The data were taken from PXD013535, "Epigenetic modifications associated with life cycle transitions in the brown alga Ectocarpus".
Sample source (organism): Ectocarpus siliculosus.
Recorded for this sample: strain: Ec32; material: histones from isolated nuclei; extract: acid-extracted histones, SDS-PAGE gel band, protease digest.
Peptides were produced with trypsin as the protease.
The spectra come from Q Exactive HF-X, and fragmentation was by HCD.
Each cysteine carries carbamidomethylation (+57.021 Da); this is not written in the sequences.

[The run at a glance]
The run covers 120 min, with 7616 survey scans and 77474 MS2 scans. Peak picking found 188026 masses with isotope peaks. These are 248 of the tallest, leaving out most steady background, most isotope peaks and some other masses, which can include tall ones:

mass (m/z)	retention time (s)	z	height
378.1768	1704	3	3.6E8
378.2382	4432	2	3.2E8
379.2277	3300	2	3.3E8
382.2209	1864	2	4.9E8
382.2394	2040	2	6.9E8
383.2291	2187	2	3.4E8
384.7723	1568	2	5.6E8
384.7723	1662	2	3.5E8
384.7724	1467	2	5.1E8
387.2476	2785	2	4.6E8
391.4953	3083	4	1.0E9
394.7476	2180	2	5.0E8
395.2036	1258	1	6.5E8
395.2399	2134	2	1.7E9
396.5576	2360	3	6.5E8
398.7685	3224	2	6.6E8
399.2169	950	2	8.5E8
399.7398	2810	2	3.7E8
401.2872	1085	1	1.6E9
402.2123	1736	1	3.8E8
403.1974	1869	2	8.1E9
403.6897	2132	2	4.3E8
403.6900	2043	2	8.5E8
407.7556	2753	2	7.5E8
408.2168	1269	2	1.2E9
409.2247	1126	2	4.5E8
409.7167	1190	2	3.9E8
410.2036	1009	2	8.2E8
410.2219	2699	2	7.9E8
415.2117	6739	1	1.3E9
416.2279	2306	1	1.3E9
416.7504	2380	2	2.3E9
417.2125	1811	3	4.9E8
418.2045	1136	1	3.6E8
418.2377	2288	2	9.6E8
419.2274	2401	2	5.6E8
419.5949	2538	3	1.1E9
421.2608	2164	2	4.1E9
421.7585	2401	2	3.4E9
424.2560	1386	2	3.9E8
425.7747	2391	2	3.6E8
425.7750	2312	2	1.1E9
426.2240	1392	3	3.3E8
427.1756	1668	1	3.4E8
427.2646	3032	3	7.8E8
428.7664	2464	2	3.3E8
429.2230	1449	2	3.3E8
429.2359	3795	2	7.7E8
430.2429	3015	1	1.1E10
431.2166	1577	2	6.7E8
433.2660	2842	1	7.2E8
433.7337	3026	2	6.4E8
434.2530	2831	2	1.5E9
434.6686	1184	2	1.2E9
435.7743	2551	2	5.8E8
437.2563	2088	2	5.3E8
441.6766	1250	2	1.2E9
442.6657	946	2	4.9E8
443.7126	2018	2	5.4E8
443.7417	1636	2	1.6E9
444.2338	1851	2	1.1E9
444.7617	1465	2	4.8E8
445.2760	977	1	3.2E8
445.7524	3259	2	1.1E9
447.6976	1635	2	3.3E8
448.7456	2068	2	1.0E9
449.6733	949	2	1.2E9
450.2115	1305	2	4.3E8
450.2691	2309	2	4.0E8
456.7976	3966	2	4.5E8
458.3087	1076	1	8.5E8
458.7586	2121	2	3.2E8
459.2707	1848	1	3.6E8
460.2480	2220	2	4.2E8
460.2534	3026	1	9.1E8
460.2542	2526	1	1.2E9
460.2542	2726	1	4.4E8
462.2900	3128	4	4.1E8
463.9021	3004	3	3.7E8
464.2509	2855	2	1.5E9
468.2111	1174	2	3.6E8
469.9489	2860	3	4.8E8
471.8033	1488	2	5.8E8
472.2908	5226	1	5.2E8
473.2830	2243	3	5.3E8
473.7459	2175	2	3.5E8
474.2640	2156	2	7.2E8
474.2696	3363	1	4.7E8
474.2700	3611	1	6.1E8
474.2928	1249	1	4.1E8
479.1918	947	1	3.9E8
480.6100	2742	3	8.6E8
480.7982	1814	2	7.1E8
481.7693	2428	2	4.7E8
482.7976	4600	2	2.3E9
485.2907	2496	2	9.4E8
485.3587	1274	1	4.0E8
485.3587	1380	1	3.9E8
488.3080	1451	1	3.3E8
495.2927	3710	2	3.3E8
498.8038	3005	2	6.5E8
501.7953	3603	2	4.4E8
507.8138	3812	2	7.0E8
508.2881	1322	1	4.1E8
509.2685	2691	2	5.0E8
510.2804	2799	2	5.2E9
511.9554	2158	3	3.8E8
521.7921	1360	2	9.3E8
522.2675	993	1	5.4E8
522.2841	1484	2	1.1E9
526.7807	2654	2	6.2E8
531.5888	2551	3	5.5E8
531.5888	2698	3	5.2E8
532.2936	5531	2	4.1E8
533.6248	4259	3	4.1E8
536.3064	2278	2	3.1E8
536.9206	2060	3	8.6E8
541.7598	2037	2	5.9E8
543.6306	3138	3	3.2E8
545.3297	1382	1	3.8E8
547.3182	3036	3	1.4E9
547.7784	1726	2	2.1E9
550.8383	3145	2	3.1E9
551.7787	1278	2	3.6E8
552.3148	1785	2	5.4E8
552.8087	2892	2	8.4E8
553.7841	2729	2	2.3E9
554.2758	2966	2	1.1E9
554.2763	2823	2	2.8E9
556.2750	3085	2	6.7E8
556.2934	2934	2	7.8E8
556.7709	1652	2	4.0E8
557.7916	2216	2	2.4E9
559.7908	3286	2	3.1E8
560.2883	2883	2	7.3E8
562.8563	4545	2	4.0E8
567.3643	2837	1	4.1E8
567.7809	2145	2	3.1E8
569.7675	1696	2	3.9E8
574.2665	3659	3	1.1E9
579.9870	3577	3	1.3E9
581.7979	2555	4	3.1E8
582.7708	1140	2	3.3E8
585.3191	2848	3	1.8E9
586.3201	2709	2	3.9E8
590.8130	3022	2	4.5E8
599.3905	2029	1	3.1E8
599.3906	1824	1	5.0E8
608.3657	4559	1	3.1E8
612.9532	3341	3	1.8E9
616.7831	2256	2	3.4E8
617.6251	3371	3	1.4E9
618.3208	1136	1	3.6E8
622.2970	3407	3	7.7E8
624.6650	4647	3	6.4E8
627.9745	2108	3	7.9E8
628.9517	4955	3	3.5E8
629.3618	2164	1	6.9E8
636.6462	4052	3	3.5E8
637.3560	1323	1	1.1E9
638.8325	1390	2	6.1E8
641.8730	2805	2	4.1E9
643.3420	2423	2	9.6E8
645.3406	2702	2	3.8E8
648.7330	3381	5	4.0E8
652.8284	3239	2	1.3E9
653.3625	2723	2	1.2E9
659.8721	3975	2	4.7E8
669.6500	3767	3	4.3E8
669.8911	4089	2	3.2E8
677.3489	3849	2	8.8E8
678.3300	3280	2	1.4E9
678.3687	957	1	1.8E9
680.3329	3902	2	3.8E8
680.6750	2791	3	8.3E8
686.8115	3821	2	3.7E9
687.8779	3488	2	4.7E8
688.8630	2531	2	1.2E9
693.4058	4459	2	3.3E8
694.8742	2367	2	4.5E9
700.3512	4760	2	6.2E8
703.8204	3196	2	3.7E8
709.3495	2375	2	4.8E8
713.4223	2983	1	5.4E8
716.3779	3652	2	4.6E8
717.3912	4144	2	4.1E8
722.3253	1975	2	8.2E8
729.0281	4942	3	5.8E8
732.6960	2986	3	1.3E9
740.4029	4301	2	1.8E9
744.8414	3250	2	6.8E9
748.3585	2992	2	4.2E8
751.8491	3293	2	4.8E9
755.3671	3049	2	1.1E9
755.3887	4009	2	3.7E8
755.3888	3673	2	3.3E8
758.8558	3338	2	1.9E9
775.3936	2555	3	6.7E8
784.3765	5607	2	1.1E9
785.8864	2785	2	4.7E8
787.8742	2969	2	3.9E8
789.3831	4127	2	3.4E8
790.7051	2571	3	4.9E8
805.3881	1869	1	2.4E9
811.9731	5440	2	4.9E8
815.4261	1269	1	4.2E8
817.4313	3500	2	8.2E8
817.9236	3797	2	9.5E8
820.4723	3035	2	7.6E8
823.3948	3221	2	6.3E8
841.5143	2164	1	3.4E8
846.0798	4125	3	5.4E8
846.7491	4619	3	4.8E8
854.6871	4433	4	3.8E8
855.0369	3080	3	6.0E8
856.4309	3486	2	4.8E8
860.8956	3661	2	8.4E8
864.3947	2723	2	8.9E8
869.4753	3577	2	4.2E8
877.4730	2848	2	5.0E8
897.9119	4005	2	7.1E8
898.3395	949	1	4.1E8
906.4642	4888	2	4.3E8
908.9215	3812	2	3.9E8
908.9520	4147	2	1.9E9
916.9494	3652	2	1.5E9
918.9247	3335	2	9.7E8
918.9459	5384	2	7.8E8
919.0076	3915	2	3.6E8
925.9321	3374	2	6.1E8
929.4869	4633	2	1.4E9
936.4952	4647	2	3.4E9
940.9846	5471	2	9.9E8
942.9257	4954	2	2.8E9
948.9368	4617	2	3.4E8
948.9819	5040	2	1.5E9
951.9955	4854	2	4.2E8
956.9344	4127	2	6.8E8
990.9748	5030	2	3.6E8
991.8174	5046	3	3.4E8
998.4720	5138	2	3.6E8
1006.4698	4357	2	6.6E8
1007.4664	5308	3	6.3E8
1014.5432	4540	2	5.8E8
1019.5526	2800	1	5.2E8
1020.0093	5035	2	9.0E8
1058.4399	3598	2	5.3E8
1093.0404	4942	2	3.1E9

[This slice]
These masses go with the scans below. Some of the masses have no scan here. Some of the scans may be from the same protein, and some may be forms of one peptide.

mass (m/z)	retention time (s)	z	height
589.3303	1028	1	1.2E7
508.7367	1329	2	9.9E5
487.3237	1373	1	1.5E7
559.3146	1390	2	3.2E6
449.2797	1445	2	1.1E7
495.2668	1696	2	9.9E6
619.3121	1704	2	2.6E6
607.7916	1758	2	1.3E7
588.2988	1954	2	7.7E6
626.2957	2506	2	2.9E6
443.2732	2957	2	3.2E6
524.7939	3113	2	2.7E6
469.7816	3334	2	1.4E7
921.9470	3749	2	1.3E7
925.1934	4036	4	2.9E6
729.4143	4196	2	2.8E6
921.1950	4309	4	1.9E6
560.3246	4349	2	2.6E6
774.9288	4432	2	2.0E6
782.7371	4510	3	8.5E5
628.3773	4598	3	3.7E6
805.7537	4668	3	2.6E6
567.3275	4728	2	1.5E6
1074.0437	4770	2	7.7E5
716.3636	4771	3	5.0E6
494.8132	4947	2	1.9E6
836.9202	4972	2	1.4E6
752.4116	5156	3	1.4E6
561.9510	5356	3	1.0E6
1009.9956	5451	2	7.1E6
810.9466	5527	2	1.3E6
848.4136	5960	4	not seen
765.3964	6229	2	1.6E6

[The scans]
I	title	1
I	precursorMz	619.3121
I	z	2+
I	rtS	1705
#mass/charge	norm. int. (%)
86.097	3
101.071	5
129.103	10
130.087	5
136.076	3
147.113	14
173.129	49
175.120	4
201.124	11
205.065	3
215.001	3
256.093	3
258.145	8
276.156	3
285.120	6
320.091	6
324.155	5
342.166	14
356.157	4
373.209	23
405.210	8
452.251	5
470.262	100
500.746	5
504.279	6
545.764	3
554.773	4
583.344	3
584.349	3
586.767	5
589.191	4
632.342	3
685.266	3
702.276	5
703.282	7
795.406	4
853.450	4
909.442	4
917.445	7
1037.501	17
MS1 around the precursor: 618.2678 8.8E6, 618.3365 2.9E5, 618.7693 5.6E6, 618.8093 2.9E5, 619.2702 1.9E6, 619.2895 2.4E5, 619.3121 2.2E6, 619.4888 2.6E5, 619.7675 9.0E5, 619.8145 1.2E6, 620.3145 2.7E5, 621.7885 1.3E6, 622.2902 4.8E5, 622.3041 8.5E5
Ranking:
- TVGANYQVGSNK: 0.99
From: subtilisin (Esi_0526_0005, D7G3S6)
Annotated peaks: 101.071 = imm Q, 129.103 = y1-H2O, 130.087 = y1-NH3, 136.076 = imm Y, 147.113 = y1, 173.129 = a2, 201.124 = b2, 258.145 = b3, 405.210 = y4, 504.279 = y5, 632.342 = y6, 795.406 = y7, 909.442 = y8, 1037.501 = y10

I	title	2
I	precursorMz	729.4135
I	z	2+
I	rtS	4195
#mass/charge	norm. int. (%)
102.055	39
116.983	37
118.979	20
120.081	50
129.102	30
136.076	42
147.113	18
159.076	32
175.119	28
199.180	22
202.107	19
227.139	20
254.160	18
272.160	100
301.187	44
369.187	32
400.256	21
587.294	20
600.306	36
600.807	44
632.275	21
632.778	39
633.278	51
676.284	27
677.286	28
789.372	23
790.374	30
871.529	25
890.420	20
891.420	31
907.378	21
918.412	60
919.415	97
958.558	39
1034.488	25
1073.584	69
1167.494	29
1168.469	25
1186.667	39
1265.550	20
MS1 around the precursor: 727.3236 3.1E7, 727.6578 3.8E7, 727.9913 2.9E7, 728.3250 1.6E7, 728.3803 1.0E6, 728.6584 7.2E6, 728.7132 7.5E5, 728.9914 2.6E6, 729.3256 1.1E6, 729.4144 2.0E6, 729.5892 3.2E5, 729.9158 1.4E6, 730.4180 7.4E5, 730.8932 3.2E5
Ranking:
- SAILDSGTSLLVGPK: 0.99
From: Aspartyl protease (ASP, D7FLX5)
Annotated peaks: 129.102 = y1-H2O, 147.113 = y1, 159.076 = b2, 227.139 = y2-NH3, 272.160 = b3, 301.187 = y3, 400.256 = y4, 871.529 = y9, 958.558 = y10, 1073.584 = y11, 1186.667 = y12

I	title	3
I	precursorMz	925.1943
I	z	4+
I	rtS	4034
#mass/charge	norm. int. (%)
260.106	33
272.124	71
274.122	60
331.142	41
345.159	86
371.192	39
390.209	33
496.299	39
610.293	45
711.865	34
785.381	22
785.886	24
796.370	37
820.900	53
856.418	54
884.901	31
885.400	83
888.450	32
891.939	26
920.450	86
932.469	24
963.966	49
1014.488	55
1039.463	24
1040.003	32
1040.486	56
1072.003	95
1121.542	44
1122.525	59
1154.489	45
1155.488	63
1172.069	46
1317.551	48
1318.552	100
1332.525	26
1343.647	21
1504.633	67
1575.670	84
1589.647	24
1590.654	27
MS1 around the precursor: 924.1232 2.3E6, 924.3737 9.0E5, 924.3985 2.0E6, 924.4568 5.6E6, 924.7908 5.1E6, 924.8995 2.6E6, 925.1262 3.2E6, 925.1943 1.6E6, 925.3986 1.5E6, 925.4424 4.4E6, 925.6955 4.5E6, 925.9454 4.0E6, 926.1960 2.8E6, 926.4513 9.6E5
Ranking:
- GDVVQDAEAQGTALTVDTSGAAAM(ox)GGPAFERPDAHIR: 0.90
From: Uncharacterized protein (Esi_0012_0033, D8LDF5)
Annotated peaks: 272.124 = b3, 371.192 = b4, 496.299 = y4, 711.865 = y13++, 785.381 = y14++, 785.886 = y14++ M+1, 820.900 = y15++, 856.418 = y16++, 885.400 = b9, 888.450 = y18-CH4SO++, 891.939 = y17++, 920.450 = y18++, 963.966 = y19++, 1014.488 = y20++, 1040.003 = y21-CH4SO++, 1072.003 = y21++, 1121.542 = y22++, 1154.489 = b12-NH3, 1155.488 = b12-NH3 M+1, 1172.069 = y23++

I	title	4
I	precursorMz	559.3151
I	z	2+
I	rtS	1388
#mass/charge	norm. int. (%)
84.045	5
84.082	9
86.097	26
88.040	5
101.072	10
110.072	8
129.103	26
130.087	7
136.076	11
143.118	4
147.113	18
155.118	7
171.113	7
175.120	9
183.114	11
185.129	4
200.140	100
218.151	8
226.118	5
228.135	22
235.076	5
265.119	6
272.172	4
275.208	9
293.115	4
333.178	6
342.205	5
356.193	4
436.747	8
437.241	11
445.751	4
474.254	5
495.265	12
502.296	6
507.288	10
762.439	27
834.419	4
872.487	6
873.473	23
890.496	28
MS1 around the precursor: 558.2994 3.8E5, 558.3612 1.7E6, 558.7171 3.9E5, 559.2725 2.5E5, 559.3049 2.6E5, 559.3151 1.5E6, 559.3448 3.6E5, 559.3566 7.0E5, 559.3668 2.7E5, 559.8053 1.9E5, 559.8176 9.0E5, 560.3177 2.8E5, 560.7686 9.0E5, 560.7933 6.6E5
Ranking:
- NIQGSLTEKK: 0.99
From: Uncharacterized protein (Esi_0012_0033, D8LDF5)
Annotated peaks: 84.045 = imm E-H2O, 84.082 = imm K-NH3, 86.097 = imm L/I, 101.072 = imm Q, 129.103 = y1-H2O, 130.087 = y1-NH3, 147.113 = y1, 200.140 = a2, 228.135 = b2, 275.208 = y2, 356.193 = b3, 436.747 = y8-H2O++, 437.241 = y8-NH3++, 445.751 = y8++, 502.296 = y9++, 762.439 = y7, 872.487 = y8-H2O, 873.473 = y8-NH3, 890.496 = y8

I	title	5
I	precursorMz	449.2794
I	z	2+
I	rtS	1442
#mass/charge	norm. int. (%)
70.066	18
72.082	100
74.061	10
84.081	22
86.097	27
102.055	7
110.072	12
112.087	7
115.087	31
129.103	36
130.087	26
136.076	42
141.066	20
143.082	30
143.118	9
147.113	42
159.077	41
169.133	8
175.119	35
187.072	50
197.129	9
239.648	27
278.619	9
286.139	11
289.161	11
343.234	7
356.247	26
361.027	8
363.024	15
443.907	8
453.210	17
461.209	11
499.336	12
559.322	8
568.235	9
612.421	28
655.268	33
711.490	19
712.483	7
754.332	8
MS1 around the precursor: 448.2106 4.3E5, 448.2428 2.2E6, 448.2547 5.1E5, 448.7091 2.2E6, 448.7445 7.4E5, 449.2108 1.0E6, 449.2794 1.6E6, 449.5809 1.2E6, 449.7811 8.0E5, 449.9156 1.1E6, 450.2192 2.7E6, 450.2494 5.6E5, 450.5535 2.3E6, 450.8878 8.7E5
Ranking:
- GEVLRPVK: 0.99
From: Uncharacterized protein (Esi_0012_0033, D8LDF5)
Annotated peaks: 70.066 = imm P, 72.082 = imm V, 84.081 = imm K-NH3, 86.097 = imm L/I, 102.055 = imm E, 112.087 = imm R-NH3, 129.103 = y1-H2O, 130.087 = y1-NH3, 147.113 = y1, 159.077 = a2, 169.133 = internal-PV-CO, 187.072 = b2, 197.129 = internal-PV, 286.139 = b3, 343.234 = y3, 356.247 = y6++, 499.336 = y4, 612.421 = y5, 711.490 = y6

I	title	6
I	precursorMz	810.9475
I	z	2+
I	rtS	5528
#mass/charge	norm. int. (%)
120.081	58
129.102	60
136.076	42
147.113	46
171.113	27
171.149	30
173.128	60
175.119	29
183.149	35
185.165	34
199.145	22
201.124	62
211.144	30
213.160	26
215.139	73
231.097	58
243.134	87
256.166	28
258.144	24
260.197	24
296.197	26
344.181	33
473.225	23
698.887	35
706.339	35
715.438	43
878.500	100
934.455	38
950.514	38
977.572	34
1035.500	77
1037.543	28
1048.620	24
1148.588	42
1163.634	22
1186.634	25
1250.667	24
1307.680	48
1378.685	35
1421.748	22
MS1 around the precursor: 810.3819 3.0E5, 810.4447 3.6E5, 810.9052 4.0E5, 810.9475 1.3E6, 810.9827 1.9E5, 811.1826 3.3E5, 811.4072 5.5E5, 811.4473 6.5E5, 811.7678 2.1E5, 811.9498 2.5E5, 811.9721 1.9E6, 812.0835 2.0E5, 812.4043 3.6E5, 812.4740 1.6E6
Ranking:
- ISLGSDAVYAAEALLK: 0.99
From: Imidazole glycerol phosphate synthase hisHF (HISF, D8LML3)
Annotated peaks: 129.102 = y1-H2O, 136.076 = imm Y, 147.113 = y1, 173.128 = a2, 201.124 = b2, 258.144 = internal-SLG, 260.197 = y2, 296.197 = b3-H2O, 715.438 = y7, 878.500 = y8, 977.572 = y9, 1163.634 = y11, 1250.667 = y12, 1307.680 = y13

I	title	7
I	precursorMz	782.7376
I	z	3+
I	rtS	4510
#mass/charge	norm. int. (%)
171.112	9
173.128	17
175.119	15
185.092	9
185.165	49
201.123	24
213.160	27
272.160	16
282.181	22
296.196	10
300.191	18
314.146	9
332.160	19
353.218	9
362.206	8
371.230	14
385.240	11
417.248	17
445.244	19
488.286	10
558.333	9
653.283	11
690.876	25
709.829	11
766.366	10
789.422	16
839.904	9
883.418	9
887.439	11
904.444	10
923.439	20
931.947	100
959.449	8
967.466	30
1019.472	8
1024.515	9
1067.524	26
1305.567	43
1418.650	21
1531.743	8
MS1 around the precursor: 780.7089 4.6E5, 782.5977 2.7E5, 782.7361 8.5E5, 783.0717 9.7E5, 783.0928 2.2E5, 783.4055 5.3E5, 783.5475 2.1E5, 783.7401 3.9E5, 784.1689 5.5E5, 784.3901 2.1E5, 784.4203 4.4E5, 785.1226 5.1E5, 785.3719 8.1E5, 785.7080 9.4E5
Ranking:
- VLSLAPSFLLGNDDDARAESQK: 0.99
From: Monooxygenase, FAD-binding (Esi_0037_0080, D8LLN1)
Annotated peaks: 171.112 = internal-LG, 173.128 = internal-LS-CO, 185.092 = internal-PS, 185.165 = a2, 201.123 = internal-LS, 213.160 = b2, 272.160 = internal-SLA, 282.181 = b3-H2O, 300.191 = b3, 332.160 = internal-PSF, 362.206 = y3, 445.244 = internal-PSFL, 653.283 = y12++, 709.829 = y13++, 766.366 = y14++, 789.422 = y7, 839.904 = y15++, 883.418 = y16++, 904.444 = y8, 923.439 = y17-NH3++, 931.947 = y17++, 967.466 = y18++, 1019.472 = y9, 1067.524 = y20++, 1305.567 = y12, 1418.650 = y13, 1531.743 = y14

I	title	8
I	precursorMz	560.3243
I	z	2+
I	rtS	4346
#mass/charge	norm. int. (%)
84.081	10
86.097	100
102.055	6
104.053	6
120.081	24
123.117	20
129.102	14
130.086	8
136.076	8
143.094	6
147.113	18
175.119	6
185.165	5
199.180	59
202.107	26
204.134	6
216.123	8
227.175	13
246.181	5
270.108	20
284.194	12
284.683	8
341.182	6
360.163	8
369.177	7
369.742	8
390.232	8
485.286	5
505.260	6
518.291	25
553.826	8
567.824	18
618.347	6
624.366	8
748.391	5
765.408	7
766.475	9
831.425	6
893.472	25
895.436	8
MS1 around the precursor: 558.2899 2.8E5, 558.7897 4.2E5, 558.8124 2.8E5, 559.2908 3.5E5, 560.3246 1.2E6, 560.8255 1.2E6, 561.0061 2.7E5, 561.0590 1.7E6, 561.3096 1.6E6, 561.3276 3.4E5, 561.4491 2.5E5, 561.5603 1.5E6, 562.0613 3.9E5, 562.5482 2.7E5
Ranking:
- LLGAFLDSVGK: 0.99
From: Imidazole glycerol phosphate synthase hisHF (HISF, D8LML3)
Annotated peaks: 84.081 = imm K-NH3, 86.097 = imm L/I, 120.081 = imm F, 129.102 = y1-H2O, 130.086 = y1-NH3, 147.113 = y1, 199.180 = a2, 204.134 = y2, 227.175 = b2, 284.194 = b3, 390.232 = y4, 505.260 = y5, 618.347 = y6, 748.391 = y7-NH3, 765.408 = y7, 893.472 = y9

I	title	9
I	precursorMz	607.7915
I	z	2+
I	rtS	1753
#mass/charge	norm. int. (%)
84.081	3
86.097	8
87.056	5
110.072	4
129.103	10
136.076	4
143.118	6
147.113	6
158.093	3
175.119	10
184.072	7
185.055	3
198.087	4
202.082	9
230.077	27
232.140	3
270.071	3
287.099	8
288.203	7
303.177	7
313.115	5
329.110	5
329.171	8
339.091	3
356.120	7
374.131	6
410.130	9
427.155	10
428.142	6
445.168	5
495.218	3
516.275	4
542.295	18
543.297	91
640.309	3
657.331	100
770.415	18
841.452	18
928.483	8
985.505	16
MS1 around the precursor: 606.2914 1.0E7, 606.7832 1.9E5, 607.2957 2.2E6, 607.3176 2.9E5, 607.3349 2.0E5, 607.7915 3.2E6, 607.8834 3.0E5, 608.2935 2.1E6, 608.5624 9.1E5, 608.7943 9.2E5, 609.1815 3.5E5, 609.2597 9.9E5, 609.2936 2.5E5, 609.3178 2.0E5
Ranking:
- NDGSALPQEAGR: 0.99
From: Uncharacterized protein (Esi_0012_0033, D8LDF5)
Annotated peaks: 86.097 = imm L/I, 87.056 = a1, 158.093 = y1-NH3, 175.119 = y1, 202.082 = a2, 230.077 = b2, 232.140 = y2, 270.071 = b3-NH3, 287.099 = b3, 303.177 = y3, 329.171 = y6++, 356.120 = b4-H2O, 374.131 = b4, 427.155 = b5-H2O, 428.142 = b5-NH3, 445.168 = b5, 640.309 = y6-NH3, 657.331 = y6, 770.415 = y7, 841.452 = y8, 928.483 = y9, 985.505 = y10

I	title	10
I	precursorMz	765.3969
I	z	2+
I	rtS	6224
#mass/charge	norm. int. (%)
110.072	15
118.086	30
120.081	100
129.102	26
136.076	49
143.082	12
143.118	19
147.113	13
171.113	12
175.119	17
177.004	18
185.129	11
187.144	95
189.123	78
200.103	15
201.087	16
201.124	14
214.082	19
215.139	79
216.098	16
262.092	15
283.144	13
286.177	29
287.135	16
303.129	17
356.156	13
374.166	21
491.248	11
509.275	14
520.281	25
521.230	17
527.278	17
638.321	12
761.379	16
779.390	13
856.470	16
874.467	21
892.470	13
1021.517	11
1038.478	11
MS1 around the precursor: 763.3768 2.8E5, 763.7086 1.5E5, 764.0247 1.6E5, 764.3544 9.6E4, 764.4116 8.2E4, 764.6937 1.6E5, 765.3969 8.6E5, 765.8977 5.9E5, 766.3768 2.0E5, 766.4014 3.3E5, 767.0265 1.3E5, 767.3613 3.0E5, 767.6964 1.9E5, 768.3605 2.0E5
Ranking:
- TLASTAFSLFSSGAAV: 0.90
From: Monooxygenase, FAD-binding (Esi_0037_0080, D8LLN1)
Annotated peaks: 118.086 = y1, 120.081 = imm F, 143.082 = internal-AA, 171.113 = y2-H2O, 185.129 = internal-LA, 187.144 = a2, 189.123 = y2, 200.103 = internal-GAA, 201.124 = internal-SL, 215.139 = b2, 216.098 = internal-SGA, 286.177 = b3, 287.135 = internal-SGAA, 303.129 = internal-SSGA, 491.248 = y6, 527.278 = b6-H2O, 638.321 = y7, 761.379 = b8-H2O, 779.390 = b8, 874.467 = b9-H2O, 892.470 = b9

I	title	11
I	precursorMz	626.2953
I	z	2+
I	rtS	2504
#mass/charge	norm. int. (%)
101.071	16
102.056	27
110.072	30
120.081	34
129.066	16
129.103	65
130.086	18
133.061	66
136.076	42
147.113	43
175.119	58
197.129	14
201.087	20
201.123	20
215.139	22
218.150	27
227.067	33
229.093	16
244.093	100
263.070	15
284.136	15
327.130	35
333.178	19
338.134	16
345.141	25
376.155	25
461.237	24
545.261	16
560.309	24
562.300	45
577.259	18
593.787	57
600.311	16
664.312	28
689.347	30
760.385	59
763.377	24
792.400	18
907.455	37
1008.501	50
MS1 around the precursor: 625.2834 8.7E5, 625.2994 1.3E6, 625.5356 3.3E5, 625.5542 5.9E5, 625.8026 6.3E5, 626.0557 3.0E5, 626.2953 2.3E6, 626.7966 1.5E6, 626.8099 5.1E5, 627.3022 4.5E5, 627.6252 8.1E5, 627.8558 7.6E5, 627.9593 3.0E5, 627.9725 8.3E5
Ranking:
- DQTFAEVQDAK: 0.99
From: Aspartyl protease (ASP, D7FLX5)
Annotated peaks: 101.071 = imm Q, 102.056 = imm E, 120.081 = imm F, 129.103 = y1-H2O, 130.086 = y1-NH3, 147.113 = y1, 201.087 = internal-AE, 201.123 = y2-NH3, 218.150 = y2, 227.067 = b2-NH3, 244.093 = b2, 327.130 = b3-H2O, 333.178 = y3, 345.141 = b3, 461.237 = y4, 560.309 = y5, 689.347 = y6, 760.385 = y7, 907.455 = y8, 1008.501 = y9

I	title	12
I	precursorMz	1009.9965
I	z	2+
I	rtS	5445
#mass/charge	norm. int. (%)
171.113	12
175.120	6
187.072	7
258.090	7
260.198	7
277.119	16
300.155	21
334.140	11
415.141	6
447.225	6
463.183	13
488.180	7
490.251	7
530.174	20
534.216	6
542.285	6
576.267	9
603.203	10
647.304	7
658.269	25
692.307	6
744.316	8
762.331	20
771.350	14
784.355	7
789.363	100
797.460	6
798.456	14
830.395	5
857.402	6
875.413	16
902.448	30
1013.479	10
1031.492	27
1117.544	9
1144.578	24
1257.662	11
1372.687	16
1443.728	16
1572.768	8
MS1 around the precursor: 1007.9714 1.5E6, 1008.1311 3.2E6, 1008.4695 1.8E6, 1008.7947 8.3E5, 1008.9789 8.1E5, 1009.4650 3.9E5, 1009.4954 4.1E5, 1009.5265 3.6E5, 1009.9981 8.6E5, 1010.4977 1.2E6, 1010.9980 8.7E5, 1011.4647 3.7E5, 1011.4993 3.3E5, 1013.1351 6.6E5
Ranking:
- IGEFEADLIELPSDDDKL: 0.99
From: Uncharacterized protein (Esi_0012_0033, D8LDF5)
Annotated peaks: 171.113 = b2, 187.072 = internal-GE, 260.198 = y2, 277.119 = internal-EF, 300.155 = b3, 334.140 = internal-GEF, 447.225 = b4, 463.183 = internal-GEFE, 490.251 = y4, 530.174 = internal-PSDDD, 576.267 = b5, 647.304 = b6, 658.269 = internal-PSDDDK, 692.307 = y6, 744.316 = b7-H2O, 762.331 = b7, 771.350 = y7-H2O, 789.363 = y7, 857.402 = b8-H2O, 875.413 = b8, 902.448 = y8, 1013.479 = y9-H2O, 1031.492 = y9, 1117.544 = b10, 1144.578 = y10, 1257.662 = y11, 1372.687 = y12, 1443.728 = y13, 1572.768 = y14

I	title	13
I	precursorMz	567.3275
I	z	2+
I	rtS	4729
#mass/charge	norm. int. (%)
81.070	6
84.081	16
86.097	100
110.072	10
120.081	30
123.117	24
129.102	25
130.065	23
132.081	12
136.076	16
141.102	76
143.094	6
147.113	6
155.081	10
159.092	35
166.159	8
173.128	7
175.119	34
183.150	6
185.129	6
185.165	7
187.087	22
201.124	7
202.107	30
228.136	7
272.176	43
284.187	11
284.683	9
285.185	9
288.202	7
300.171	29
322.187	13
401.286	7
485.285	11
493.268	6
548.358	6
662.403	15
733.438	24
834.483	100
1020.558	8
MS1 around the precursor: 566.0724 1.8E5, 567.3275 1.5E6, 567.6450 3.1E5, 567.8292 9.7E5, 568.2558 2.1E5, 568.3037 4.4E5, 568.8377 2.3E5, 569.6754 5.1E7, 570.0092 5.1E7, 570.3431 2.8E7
Ranking:
- LWTANFLLR: 0.99
From: Monooxygenase, FAD-binding (Esi_0037_0080, D8LLN1)
Annotated peaks: 86.097 = imm L/I, 120.081 = imm F, 159.092 = imm W, 175.119 = y1, 272.176 = a2, 288.202 = y2, 300.171 = b2, 401.286 = y3, 548.358 = y4, 662.403 = y5, 733.438 = y6, 834.483 = y7, 1020.558 = y8

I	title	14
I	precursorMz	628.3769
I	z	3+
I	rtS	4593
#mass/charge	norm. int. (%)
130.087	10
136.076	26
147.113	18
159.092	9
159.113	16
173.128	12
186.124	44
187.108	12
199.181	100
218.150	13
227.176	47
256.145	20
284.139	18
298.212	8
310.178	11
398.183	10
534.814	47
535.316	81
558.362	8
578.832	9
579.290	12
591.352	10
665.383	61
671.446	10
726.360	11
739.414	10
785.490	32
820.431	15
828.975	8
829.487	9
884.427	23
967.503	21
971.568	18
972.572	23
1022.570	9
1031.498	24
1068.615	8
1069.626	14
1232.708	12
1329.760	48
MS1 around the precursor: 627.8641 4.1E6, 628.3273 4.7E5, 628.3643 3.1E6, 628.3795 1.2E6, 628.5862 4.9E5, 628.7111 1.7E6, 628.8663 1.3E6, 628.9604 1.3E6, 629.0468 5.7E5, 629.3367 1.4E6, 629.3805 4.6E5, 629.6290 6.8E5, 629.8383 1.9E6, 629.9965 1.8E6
Ranking:
- LLAAGKPPLGFLNPALYK: 0.90
From: subtilisin (Esi_0526_0005, D7G3S6)
Annotated peaks: 130.087 = y1-NH3, 136.076 = imm Y, 147.113 = y1, 186.124 = internal-GK, 199.181 = a2, 227.176 = b2, 298.212 = b3, 310.178 = y2, 591.352 = y5, 665.383 = y12++, 828.975 = y16++, 1022.570 = y9, 1232.708 = y11, 1329.760 = y12
Another precursor seems to contribute: VSPWNLNLLAK, charge 2, m/z 627.86; its peaks: 187.108 = b2, 218.150 = y2, 558.362 = y5, 671.446 = y6, 785.490 = y7, 971.568 = y8, 1068.615 = y9

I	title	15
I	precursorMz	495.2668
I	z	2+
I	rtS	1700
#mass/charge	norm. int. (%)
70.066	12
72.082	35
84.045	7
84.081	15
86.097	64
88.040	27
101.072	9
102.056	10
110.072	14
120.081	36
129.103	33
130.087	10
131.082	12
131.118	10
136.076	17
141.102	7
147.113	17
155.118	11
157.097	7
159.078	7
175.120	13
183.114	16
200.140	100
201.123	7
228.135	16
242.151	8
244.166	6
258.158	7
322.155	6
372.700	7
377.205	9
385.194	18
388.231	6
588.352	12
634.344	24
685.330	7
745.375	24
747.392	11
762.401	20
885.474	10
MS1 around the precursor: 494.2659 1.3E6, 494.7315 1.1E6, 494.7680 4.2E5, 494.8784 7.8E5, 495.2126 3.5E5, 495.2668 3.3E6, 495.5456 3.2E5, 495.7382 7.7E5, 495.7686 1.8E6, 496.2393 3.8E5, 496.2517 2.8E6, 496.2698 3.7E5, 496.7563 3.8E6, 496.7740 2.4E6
Compared with scan 4, the neutral mass is about 128.10 Da lighter. The peaks in common include scan 4's b2 and y1. Shifted by that mass: that scan's y7 to 634.344 (y6 here), y8 to 762.401 (y7 here).
Ranking:
- NIQGSLTEK: 0.99
From: Uncharacterized protein (Esi_0012_0033, D8LDF5)
Annotated peaks: 84.045 = imm E-H2O, 84.081 = imm K-NH3, 86.097 = imm L/I, 101.072 = imm Q, 102.056 = imm E, 129.103 = y1-H2O, 130.087 = y1-NH3, 147.113 = y1, 183.114 = internal-SL-H2O, 200.140 = a2, 201.123 = internal-SL, 228.135 = b2, 242.151 = internal-IQ, 372.700 = y7-H2O++, 377.205 = y3, 634.344 = y6, 745.375 = y7-NH3, 762.401 = y7

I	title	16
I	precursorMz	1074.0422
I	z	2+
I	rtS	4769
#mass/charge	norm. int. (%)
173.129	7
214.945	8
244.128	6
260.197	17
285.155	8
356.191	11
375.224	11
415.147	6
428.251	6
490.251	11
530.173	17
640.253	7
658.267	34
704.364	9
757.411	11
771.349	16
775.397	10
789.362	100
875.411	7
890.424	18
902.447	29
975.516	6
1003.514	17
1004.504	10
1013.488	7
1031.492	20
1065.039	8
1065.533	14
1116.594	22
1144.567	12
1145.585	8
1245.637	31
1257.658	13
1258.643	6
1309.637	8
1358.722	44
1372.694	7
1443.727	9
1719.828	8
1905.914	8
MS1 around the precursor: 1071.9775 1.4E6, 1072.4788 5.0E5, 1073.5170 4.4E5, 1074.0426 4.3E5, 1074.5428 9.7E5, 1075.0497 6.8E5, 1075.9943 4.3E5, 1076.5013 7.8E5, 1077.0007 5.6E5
Compared with scan 12, the neutral mass is about 128.09 Da heavier. The peaks in common include that scan's y4, y7, y8, y9, y10, y11, y12 and y13. Shifted by that mass: scan 12's b3 to 428.251 (b4 here), b5 to 704.364 (b6 here), b6 to 775.397 (b7 here), b7 to 890.424 (b8 here), b8 to 1003.514 (b9 here).
Ranking:
- KIGEFEADLIELPSDDDKL: 0.99
From: Uncharacterized protein (Esi_0012_0033, D8LDF5)
Annotated peaks: 244.128 = internal-DK, 260.197 = y2, 375.224 = y3, 415.147 = internal-PSDD, 428.251 = b4, 490.251 = y4, 530.173 = internal-PSDDD, 658.267 = internal-PSDDDK, 704.364 = b6, 771.349 = y7-H2O, 775.397 = b7, 789.362 = y7, 890.424 = b8, 902.447 = y8, 975.516 = a9, 1003.514 = b9, 1013.488 = y9-H2O, 1031.492 = y9, 1065.039 = precursor-H2O++, 1065.533 = precursor-NH3++, 1116.594 = b10, 1144.567 = y10, 1245.637 = b11, 1257.658 = y11, 1358.722 = b12, 1372.694 = y12, 1443.727 = y13, 1719.828 = y15, 1905.914 = y17

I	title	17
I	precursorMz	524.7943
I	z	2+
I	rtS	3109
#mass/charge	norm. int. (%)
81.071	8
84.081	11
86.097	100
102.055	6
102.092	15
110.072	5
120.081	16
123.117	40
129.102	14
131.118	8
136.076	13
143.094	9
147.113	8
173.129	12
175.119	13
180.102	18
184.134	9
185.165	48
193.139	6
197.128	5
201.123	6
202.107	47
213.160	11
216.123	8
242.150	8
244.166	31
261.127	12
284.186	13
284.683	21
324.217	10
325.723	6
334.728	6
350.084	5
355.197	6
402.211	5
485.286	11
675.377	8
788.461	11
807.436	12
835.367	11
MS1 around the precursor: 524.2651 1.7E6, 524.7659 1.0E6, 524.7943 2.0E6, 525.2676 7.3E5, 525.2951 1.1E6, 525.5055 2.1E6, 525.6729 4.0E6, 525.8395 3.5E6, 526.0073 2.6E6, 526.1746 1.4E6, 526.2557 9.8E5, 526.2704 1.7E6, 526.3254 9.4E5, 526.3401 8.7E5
Ranking:
- LM(ox)LSAATLGR: 0.40
From: subtilisin (Esi_0526_0005, D7G3S6), if the peptide is right
Annotated peaks: 86.097 = imm L/I, 175.119 = y1, 197.128 = b2-CH4SO, 261.127 = b2, 675.377 = y7, 788.461 = y8

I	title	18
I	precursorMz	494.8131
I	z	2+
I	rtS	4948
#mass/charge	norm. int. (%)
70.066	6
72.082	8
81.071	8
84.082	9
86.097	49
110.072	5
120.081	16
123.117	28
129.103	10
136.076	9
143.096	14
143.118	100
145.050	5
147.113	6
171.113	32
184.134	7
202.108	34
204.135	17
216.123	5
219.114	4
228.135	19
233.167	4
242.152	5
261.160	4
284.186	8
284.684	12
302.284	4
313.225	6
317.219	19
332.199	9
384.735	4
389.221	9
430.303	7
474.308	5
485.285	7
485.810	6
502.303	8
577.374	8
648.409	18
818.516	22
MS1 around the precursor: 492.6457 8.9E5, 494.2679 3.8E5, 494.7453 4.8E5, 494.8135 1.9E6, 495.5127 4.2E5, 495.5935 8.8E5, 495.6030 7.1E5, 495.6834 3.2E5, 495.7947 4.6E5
Ranking:
- GLGLAFILGK: 0.99
From: Aspartyl protease (ASP, D7FLX5)
Annotated peaks: 84.082 = imm K-NH3, 86.097 = imm L/I, 120.081 = imm F, 129.103 = y1-H2O, 143.118 = a2, 147.113 = y1, 171.113 = b2, 204.135 = y2, 219.114 = internal-AF, 228.135 = b3, 233.167 = internal-FI-CO, 242.152 = internal-GLA, 261.160 = internal-FI, 317.219 = y3, 332.199 = internal-LAF, 389.221 = internal-GLAF, 430.303 = y4, 485.810 = precursor-H2O++, 577.374 = y5, 648.409 = y6, 818.516 = y8

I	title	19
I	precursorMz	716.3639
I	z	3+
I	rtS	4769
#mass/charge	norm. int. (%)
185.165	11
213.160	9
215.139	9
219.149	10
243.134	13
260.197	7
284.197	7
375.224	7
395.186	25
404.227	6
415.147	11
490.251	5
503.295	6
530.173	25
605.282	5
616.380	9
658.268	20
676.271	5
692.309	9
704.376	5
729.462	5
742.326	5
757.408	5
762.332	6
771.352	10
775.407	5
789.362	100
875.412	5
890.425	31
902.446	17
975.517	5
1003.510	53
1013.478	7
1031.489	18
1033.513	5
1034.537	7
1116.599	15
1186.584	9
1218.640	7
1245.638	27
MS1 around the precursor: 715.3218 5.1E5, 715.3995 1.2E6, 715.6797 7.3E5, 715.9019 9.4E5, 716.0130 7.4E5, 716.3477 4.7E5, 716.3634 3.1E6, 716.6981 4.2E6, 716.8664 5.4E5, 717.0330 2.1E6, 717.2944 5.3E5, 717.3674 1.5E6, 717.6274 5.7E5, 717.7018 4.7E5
Same neutral mass as scan 16, in a different charge state and at about the same time. The peaks in common include scan 16's b10, b11, y2, y3, y4, y7, y8 and y9.
Ranking:
- KIGEFEADLIELPSDDDKL: 0.99
From: Uncharacterized protein (Esi_0012_0033, D8LDF5)
Annotated peaks: 215.139 = internal-IE-CO, 243.134 = internal-IE, 260.197 = y2, 375.224 = y3, 395.186 = y7++, 415.147 = internal-PSDD, 490.251 = y4, 530.173 = internal-PSDDD, 605.282 = y5, 658.268 = internal-PSDDDK, 692.309 = y6, 771.352 = y7-H2O, 789.362 = y7, 890.425 = b8, 902.446 = y8, 975.517 = a9, 1003.510 = b9, 1013.478 = y9-H2O, 1031.489 = y9, 1116.599 = b10, 1245.638 = b11

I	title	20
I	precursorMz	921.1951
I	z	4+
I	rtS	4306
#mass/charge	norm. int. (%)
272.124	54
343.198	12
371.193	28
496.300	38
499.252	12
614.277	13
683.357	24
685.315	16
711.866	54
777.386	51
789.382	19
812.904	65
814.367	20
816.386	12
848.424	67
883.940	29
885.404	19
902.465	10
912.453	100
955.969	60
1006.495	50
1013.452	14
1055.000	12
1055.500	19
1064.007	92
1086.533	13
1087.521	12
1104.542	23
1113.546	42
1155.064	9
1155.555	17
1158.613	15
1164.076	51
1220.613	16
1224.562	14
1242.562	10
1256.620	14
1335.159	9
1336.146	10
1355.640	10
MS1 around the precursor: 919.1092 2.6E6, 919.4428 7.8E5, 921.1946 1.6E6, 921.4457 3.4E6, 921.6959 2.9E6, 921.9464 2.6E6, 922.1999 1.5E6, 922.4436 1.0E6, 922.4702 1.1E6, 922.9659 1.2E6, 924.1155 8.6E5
Compared with scan 3, this peptide measures about 16.00 Da lighter. The peaks in common include that scan's b3, b4, b9, y4 and y13++. Moved by the same mass, divided by the ion's charge: that scan's y14++ to 777.386, y15++ to 812.904, y16++ to 848.424, y17++ to 883.940, y18++ to 912.453.
Ranking:
- GDVVQDAEAQGTALTVDTSGAAAMGGPAFERPDAHIR: 0.99
From: Uncharacterized protein (Esi_0012_0033, D8LDF5)
Annotated peaks: 272.124 = b3, 343.198 = a4, 371.193 = b4, 496.300 = y4, 499.252 = b5, 614.277 = b6, 683.357 = y12++, 685.315 = b7, 711.866 = y13++, 777.386 = y14++, 812.904 = y15++, 848.424 = y16++, 883.940 = y17++, 885.404 = b9, 912.453 = y18++, 955.969 = y19++, 1006.495 = y20++, 1013.452 = b10, 1055.000 = y21-H2O++, 1055.500 = y21-NH3++, 1064.007 = y21++, 1113.546 = y22++, 1155.064 = y23-H2O++, 1155.555 = y23-NH3++, 1220.613 = y24++, 1242.562 = b13, 1335.159 = y27++, 1355.640 = b14

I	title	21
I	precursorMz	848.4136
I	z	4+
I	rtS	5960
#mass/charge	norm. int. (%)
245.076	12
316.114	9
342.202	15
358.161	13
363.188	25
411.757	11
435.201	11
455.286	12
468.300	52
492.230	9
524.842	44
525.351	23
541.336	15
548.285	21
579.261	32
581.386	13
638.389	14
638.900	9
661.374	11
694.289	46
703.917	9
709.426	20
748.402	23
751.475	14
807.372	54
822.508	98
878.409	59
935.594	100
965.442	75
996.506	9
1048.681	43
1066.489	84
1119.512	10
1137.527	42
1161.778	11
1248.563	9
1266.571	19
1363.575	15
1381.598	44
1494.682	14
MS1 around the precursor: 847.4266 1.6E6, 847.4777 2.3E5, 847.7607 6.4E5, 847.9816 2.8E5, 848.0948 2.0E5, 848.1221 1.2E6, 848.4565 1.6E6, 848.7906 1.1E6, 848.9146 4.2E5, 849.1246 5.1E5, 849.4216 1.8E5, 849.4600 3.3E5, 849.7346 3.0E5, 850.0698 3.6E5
Ranking: no reliable match
Seems to contain ions of: AIIKDPAILLLDEATSALDSESEK, charge 3, m/z 848.12; its peaks: 363.188 = y3, 492.230 = y4, 541.336 = b5, 579.261 = y5, 638.389 = b6, 694.289 = y6, 709.426 = b7, 807.372 = y7, 822.508 = b8, 878.409 = y8, 935.594 = b9, 965.442 = y9, 1048.681 = b10, 1066.489 = y10, 1137.527 = y11, 1266.571 = y12, 1381.598 = y13, 1494.682 = y14

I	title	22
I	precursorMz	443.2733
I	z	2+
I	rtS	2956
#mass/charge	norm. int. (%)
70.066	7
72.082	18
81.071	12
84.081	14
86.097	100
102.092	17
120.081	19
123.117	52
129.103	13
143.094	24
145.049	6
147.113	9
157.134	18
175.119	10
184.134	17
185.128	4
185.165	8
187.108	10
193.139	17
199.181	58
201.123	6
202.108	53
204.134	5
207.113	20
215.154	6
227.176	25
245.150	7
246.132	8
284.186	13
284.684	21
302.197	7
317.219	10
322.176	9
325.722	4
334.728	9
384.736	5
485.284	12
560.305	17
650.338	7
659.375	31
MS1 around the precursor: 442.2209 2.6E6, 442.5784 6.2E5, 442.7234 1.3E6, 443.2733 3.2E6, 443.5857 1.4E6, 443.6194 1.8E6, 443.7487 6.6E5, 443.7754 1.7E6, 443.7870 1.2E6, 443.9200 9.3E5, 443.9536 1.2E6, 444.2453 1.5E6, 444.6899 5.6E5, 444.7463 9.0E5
Ranking:
- LLVGADGLK: 0.98
From: Monooxygenase, FAD-binding (Esi_0037_0080, D8LLN1)
Annotated peaks: 72.082 = imm V, 84.081 = imm K-NH3, 86.097 = imm L/I, 129.103 = y1-H2O, 147.113 = y1, 199.181 = a2, 227.176 = b2, 317.219 = y3, 560.305 = y6, 659.375 = y7

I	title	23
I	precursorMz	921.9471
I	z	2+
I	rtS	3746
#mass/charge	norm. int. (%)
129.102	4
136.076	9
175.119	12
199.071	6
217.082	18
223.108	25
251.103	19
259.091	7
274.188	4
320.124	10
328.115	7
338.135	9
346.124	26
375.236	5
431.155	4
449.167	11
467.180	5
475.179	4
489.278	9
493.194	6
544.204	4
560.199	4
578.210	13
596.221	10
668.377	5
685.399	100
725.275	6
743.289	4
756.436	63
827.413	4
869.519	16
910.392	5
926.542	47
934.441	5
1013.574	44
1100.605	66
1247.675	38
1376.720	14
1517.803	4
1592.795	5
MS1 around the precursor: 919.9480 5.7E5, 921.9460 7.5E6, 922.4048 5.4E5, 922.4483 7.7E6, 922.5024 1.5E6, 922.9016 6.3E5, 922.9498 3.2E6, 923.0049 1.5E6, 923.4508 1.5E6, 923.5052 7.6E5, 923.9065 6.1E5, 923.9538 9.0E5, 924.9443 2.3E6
Ranking:
- SYSEEFSSGLAPVNTVR: 0.99
From: Uncharacterized protein (Esi_0012_0033, D8LDF5)
Annotated peaks: 136.076 = imm Y, 175.119 = y1, 199.071 = internal-SE-H2O, 217.082 = internal-SE, 223.108 = a2, 251.103 = b2, 259.091 = internal-EE, 274.188 = y2, 320.124 = b3-H2O, 328.115 = internal-SEE-H2O, 338.135 = b3, 346.124 = internal-SEE, 375.236 = y3, 449.167 = b4-H2O, 467.180 = b4, 489.278 = y4, 493.194 = internal-SEEF, 578.210 = b5-H2O, 596.221 = b5, 668.377 = y6-NH3, 685.399 = y6, 725.275 = b6-H2O, 743.289 = b6, 756.436 = y7, 869.519 = y8, 926.542 = y9, 1013.574 = y10, 1100.605 = y11, 1247.675 = y12, 1376.720 = y13, 1592.795 = y15

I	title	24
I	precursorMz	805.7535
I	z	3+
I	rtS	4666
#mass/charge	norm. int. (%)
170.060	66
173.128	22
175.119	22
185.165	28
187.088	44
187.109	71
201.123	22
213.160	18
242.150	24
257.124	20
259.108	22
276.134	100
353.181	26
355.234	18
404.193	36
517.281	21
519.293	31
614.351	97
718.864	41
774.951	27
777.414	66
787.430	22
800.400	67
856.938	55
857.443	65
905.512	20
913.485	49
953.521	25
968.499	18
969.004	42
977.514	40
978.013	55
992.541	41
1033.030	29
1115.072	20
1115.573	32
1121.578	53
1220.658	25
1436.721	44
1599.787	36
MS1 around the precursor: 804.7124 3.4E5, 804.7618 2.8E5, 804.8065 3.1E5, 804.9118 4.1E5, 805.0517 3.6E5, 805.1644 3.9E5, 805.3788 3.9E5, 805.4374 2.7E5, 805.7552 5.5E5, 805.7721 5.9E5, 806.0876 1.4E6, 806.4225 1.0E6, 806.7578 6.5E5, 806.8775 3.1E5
Ranking:
- SVFQQLLYSEVESKYPEQIK: 0.99
From: Monooxygenase, FAD-binding (Esi_0037_0080, D8LLN1)
Annotated peaks: 187.109 = b2, 242.150 = internal-QL, 257.124 = internal-QQ, 276.134 = internal-FQ, 355.234 = internal-QLL, 404.193 = internal-FQQ, 517.281 = internal-FQQL, 614.351 = y5, 718.864 = y12++, 777.414 = y6, 800.400 = y13++, 856.938 = y14++, 857.443 = y14++ M+1, 905.512 = y7, 913.485 = y15++, 968.499 = y16-H2O++, 969.004 = y16-NH3++, 977.514 = y16++, 978.013 = y16++ M+1, 992.541 = y8, 1033.030 = y17-NH3++, 1115.072 = y18++, 1115.573 = y18++ M+1, 1121.578 = y9, 1220.658 = y10, 1436.721 = y12, 1599.787 = y13

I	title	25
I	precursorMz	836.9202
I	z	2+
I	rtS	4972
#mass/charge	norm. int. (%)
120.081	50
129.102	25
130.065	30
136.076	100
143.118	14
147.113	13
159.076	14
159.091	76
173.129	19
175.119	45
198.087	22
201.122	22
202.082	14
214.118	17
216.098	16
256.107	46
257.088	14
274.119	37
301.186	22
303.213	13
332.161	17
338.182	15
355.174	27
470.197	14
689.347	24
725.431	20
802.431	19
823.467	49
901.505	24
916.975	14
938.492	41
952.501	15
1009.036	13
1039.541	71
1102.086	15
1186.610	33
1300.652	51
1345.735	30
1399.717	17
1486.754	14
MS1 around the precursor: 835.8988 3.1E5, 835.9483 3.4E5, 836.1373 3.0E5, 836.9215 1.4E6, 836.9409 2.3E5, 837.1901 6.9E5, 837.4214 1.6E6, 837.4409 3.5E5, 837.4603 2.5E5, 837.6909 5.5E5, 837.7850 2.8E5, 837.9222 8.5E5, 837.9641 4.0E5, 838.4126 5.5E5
Ranking:
- WSVNFTDGTTLLYR: 0.99
From: Uncharacterized protein (Esi_0012_0033, D8LDF5)
Annotated peaks: 120.081 = imm F, 136.076 = imm Y, 159.076 = internal-GT, 159.091 = imm W, 175.119 = y1, 214.118 = internal-VN, 256.107 = b2-H2O, 274.119 = b2, 338.182 = y2, 355.174 = b3-H2O, 823.467 = y7, 938.492 = y8, 1039.541 = y9, 1186.610 = y10, 1300.652 = y11, 1399.717 = y12, 1486.754 = y13

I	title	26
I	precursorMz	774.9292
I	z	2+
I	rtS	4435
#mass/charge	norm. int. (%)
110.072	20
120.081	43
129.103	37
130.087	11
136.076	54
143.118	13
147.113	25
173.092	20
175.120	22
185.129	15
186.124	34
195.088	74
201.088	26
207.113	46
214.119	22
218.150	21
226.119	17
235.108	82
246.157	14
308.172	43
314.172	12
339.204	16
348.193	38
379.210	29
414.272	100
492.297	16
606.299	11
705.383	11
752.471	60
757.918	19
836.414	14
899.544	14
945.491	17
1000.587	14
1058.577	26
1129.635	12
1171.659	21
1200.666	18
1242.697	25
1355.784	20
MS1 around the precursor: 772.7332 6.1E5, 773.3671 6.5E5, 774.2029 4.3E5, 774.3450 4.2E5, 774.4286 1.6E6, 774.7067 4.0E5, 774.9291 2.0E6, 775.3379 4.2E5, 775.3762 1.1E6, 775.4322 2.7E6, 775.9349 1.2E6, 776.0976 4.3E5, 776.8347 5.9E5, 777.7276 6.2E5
Ranking:
- AYLAETFPQIPVAK as its M+1 isotope: 0.99
From: Monooxygenase, FAD-binding (Esi_0037_0080, D8LLN1)
Annotated peaks: 120.081 = imm F, 129.103 = y1-H2O, 130.087 = y1-NH3, 136.076 = imm Y, 147.113 = y1, 173.092 = internal-AE-CO, 185.129 = internal-LA, 201.088 = internal-AE, 207.113 = a2, 218.150 = y2, 226.119 = internal-PQ, 235.108 = b2, 314.172 = internal-LAE, 339.204 = internal-PQI, 348.193 = b3, 414.272 = y4, 752.471 = y7, 899.544 = y8, 1000.587 = y9, 1129.635 = y10, 1200.666 = y11

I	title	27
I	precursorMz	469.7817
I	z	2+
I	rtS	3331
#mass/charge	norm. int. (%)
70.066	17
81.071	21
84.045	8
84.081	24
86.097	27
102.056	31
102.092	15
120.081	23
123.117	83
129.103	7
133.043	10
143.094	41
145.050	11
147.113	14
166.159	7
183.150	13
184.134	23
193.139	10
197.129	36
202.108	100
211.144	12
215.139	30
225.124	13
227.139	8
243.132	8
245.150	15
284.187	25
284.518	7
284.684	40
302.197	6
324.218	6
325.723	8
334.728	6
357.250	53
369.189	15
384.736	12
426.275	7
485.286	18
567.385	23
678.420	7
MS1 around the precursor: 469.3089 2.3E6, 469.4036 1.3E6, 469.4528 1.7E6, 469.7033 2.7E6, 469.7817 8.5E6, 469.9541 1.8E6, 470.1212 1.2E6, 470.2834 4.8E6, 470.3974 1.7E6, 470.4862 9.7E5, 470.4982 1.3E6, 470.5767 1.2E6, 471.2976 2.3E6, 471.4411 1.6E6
Ranking:
- ELEPLPLK: 0.95
From: Uncharacterized protein (Esi_0012_0033, D8LDF5)
Annotated peaks: 70.066 = imm P, 84.045 = imm E-H2O, 84.081 = imm K-NH3, 86.097 = imm L/I, 102.056 = a1, 129.103 = y1-H2O, 147.113 = y1, 215.139 = a2, 225.124 = b2-H2O, 243.132 = b2, 357.250 = y3, 567.385 = y5, 678.420 = y6-H2O

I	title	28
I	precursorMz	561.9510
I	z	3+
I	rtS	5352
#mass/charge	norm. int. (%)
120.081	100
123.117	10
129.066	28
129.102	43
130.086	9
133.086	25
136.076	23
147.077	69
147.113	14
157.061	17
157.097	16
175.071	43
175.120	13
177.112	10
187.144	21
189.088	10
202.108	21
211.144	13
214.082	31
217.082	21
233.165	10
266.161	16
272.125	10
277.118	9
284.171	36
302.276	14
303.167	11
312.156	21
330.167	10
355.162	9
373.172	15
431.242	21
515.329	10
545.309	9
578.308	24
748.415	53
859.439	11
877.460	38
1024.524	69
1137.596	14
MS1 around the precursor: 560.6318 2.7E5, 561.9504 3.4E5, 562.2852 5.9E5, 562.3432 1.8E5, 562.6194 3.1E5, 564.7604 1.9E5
Ranking:
- SSGVDTLFEGLFFHK: 0.99
From: Uncharacterized protein (Esi_0052_0194, D8LPM4)
Annotated peaks: 120.081 = imm F, 129.102 = y1-H2O, 130.086 = y1-NH3, 147.077 = a2, 147.113 = y1, 157.061 = b2-H2O, 157.097 = internal-GV, 175.071 = b2, 189.088 = internal-DT-CO, 214.082 = b3-H2O, 217.082 = internal-DT, 266.161 = y2-H2O, 272.125 = internal-GVD, 277.118 = internal-FE, 284.171 = y2, 312.156 = internal-DTL-H2O, 330.167 = internal-DTL, 373.172 = internal-GVDT, 431.242 = y3, 578.308 = y4, 748.415 = y6, 859.439 = y7-H2O, 877.460 = y7, 1024.524 = y8

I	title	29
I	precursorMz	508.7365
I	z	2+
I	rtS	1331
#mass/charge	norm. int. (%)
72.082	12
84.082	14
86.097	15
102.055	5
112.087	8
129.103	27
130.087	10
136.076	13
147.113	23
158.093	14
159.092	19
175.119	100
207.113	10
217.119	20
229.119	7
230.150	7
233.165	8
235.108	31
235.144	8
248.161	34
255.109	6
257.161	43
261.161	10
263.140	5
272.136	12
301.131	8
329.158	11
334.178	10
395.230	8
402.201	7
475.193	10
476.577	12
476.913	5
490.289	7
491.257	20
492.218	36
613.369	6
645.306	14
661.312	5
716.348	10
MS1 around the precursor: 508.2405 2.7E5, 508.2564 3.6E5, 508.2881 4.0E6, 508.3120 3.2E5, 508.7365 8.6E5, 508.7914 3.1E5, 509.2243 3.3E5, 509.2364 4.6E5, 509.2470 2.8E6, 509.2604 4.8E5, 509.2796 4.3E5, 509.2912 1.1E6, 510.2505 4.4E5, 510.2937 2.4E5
Ranking:
- GGWAGQGNNR: 0.60
From: subtilisin (Esi_0526_0005, D7G3S6), if the peptide is right
Annotated peaks: 112.087 = imm R-NH3, 158.093 = y1-NH3, 159.092 = imm W, 175.119 = y1, 272.136 = y2-NH3, 301.131 = b3, 645.306 = y6, 716.348 = y7

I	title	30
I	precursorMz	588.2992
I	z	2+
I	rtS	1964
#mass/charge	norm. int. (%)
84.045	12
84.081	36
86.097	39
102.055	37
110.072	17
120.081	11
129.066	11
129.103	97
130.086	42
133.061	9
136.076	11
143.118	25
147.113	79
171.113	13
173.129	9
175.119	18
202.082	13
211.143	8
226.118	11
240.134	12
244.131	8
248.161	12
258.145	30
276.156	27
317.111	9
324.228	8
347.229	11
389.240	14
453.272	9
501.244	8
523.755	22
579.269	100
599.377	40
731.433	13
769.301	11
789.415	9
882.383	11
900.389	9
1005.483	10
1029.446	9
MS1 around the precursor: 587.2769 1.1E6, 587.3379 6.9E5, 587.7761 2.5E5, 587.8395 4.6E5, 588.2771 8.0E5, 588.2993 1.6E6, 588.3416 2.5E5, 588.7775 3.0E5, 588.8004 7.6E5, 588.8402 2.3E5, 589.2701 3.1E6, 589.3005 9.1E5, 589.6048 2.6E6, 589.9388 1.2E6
Ranking:
- SNDQGDLVVTK: 0.99
From: Imidazole glycerol phosphate synthase hisHF (HISF, D8LML3)
Annotated peaks: 84.045 = imm Q-NH3, 84.081 = imm K-NH3, 86.097 = imm L/I, 129.103 = y1-H2O, 130.086 = y1-NH3, 147.113 = y1, 202.082 = b2, 248.161 = y2, 317.111 = b3, 347.229 = y3, 731.433 = y7

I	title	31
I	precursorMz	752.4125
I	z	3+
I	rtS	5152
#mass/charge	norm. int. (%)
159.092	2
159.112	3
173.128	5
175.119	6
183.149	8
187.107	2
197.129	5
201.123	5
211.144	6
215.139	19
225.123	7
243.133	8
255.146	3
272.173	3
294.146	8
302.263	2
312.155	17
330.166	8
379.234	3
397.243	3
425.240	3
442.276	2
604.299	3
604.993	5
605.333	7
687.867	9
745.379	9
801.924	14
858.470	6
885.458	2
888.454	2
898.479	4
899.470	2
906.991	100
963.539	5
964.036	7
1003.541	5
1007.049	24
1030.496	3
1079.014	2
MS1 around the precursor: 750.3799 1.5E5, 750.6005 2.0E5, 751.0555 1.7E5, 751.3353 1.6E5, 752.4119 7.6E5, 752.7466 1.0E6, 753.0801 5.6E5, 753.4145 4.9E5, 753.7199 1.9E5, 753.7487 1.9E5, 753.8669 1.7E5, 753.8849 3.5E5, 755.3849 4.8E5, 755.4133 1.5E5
Ranking:
- ELSLPIIDNTRPTAYWLPR: 0.99
From: Monooxygenase, FAD-binding (Esi_0037_0080, D8LLN1)
Annotated peaks: 159.092 = imm W, 173.128 = internal-LS-CO, 175.119 = y1, 183.149 = internal-LP-CO, 201.123 = internal-LS, 211.144 = internal-LP, 215.139 = a2, 225.123 = b2-H2O, 243.133 = b2, 255.146 = y2-NH3, 272.173 = y2, 312.155 = b3-H2O, 330.166 = b3, 425.240 = b4-H2O, 687.867 = y11++, 745.379 = y12++, 801.924 = y13++, 858.470 = y14++, 898.479 = y15-NH3++, 906.991 = y15++, 963.539 = y16++, 964.036 = y16++ M+1, 1003.541 = y8, 1007.049 = y17++

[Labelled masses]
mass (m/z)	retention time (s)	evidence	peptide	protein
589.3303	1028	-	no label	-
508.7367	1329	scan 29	GGWAGQGNNR (uncertain)	subtilisin (D7G3S6), if the peptide is right
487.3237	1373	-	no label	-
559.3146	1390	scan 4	NIQGSLTEKK	Uncharacterized protein (D8LDF5)
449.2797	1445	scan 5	GEVLRPVK	Uncharacterized protein (D8LDF5)
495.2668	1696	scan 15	NIQGSLTEK	Uncharacterized protein (D8LDF5)
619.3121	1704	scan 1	TVGANYQVGSNK	subtilisin (D7G3S6)
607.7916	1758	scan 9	NDGSALPQEAGR	Uncharacterized protein (D8LDF5)
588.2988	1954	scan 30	SNDQGDLVVTK	HISF
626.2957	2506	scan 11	DQTFAEVQDAK	ASP
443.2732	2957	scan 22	LLVGADGLK	Monooxygenase, FAD-binding (D8LLN1)
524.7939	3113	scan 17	LM(ox)LSAATLGR (only a guess)	subtilisin (D7G3S6), if the peptide is right
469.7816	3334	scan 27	ELEPLPLK	Uncharacterized protein (D8LDF5)
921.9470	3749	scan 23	SYSEEFSSGLAPVNTVR	Uncharacterized protein (D8LDF5)
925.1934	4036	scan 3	GDVVQDAEAQGTALTVDTSGAAAM(ox)GGPAFERPDAHIR	Uncharacterized protein (D8LDF5)
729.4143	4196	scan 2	SAILDSGTSLLVGPK	ASP
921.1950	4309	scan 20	GDVVQDAEAQGTALTVDTSGAAAMGGPAFERPDAHIR	Uncharacterized protein (D8LDF5)
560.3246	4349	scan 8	LLGAFLDSVGK	HISF
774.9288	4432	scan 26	AYLAETFPQIPVAK as its M+1 isotope	Monooxygenase, FAD-binding (D8LLN1)
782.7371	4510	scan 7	VLSLAPSFLLGNDDDARAESQK	Monooxygenase, FAD-binding (D8LLN1)
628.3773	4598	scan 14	LLAAGKPPLGFLNPALYK	subtilisin (D7G3S6)
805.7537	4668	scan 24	SVFQQLLYSEVESKYPEQIK	Monooxygenase, FAD-binding (D8LLN1)
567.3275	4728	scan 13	LWTANFLLR	Monooxygenase, FAD-binding (D8LLN1)
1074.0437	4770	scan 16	KIGEFEADLIELPSDDDKL	Uncharacterized protein (D8LDF5)
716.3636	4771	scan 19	KIGEFEADLIELPSDDDKL	Uncharacterized protein (D8LDF5)
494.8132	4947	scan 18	GLGLAFILGK	ASP
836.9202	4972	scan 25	WSVNFTDGTTLLYR	Uncharacterized protein (D8LDF5)
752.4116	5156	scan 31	ELSLPIIDNTRPTAYWLPR	Monooxygenase, FAD-binding (D8LLN1)
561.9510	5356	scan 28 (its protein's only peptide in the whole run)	SSGVDTLFEGLFFHK	Uncharacterized protein (D8LPM4) (rests on one peptide)
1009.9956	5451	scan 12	IGEFEADLIELPSDDDKL	Uncharacterized protein (D8LDF5)
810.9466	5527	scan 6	ISLGSDAVYAAEALLK	HISF
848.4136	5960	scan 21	no label	-
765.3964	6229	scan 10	TLASTAFSLFSSGAAV	Monooxygenase, FAD-binding (D8LLN1)

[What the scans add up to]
- Scans 1 and 14: 2 peptides of subtilisin (Esi_0526_0005, D7G3S6). These scans cover residues 680-697 and 724-735 of its 938 residues. Scans 17 and 29 may belong here too.
- Scans 2, 11 and 18: 3 peptides of Aspartyl protease (ASP, D7FLX5). These scans cover residues 184-204 and 295-309 of its 410 residues.
- Scans 3, 4, 5, 9, 12, 15, 16, 19, 20, 23, 25 and 27: 10 peptides of Uncharacterized protein (Esi_0012_0033, D8LDF5). These scans cover residues 163-187, 197-208 and 264-350 of its 350 residues.
- Scans 6, 8 and 30: 3 peptides of Imidazole glycerol phosphate synthase hisHF (HISF, D8LML3). These scans cover residues 223-233, 274-284 and 390-405 of its 584 residues.
- Scans 7, 10, 13, 22, 24, 26 and 31: 7 peptides of Monooxygenase, FAD-binding (Esi_0037_0080, D8LLN1). These scans cover residues 100-138, 183-191, 241-262, 319-332, 457-465 and 530-545 of its 545 residues.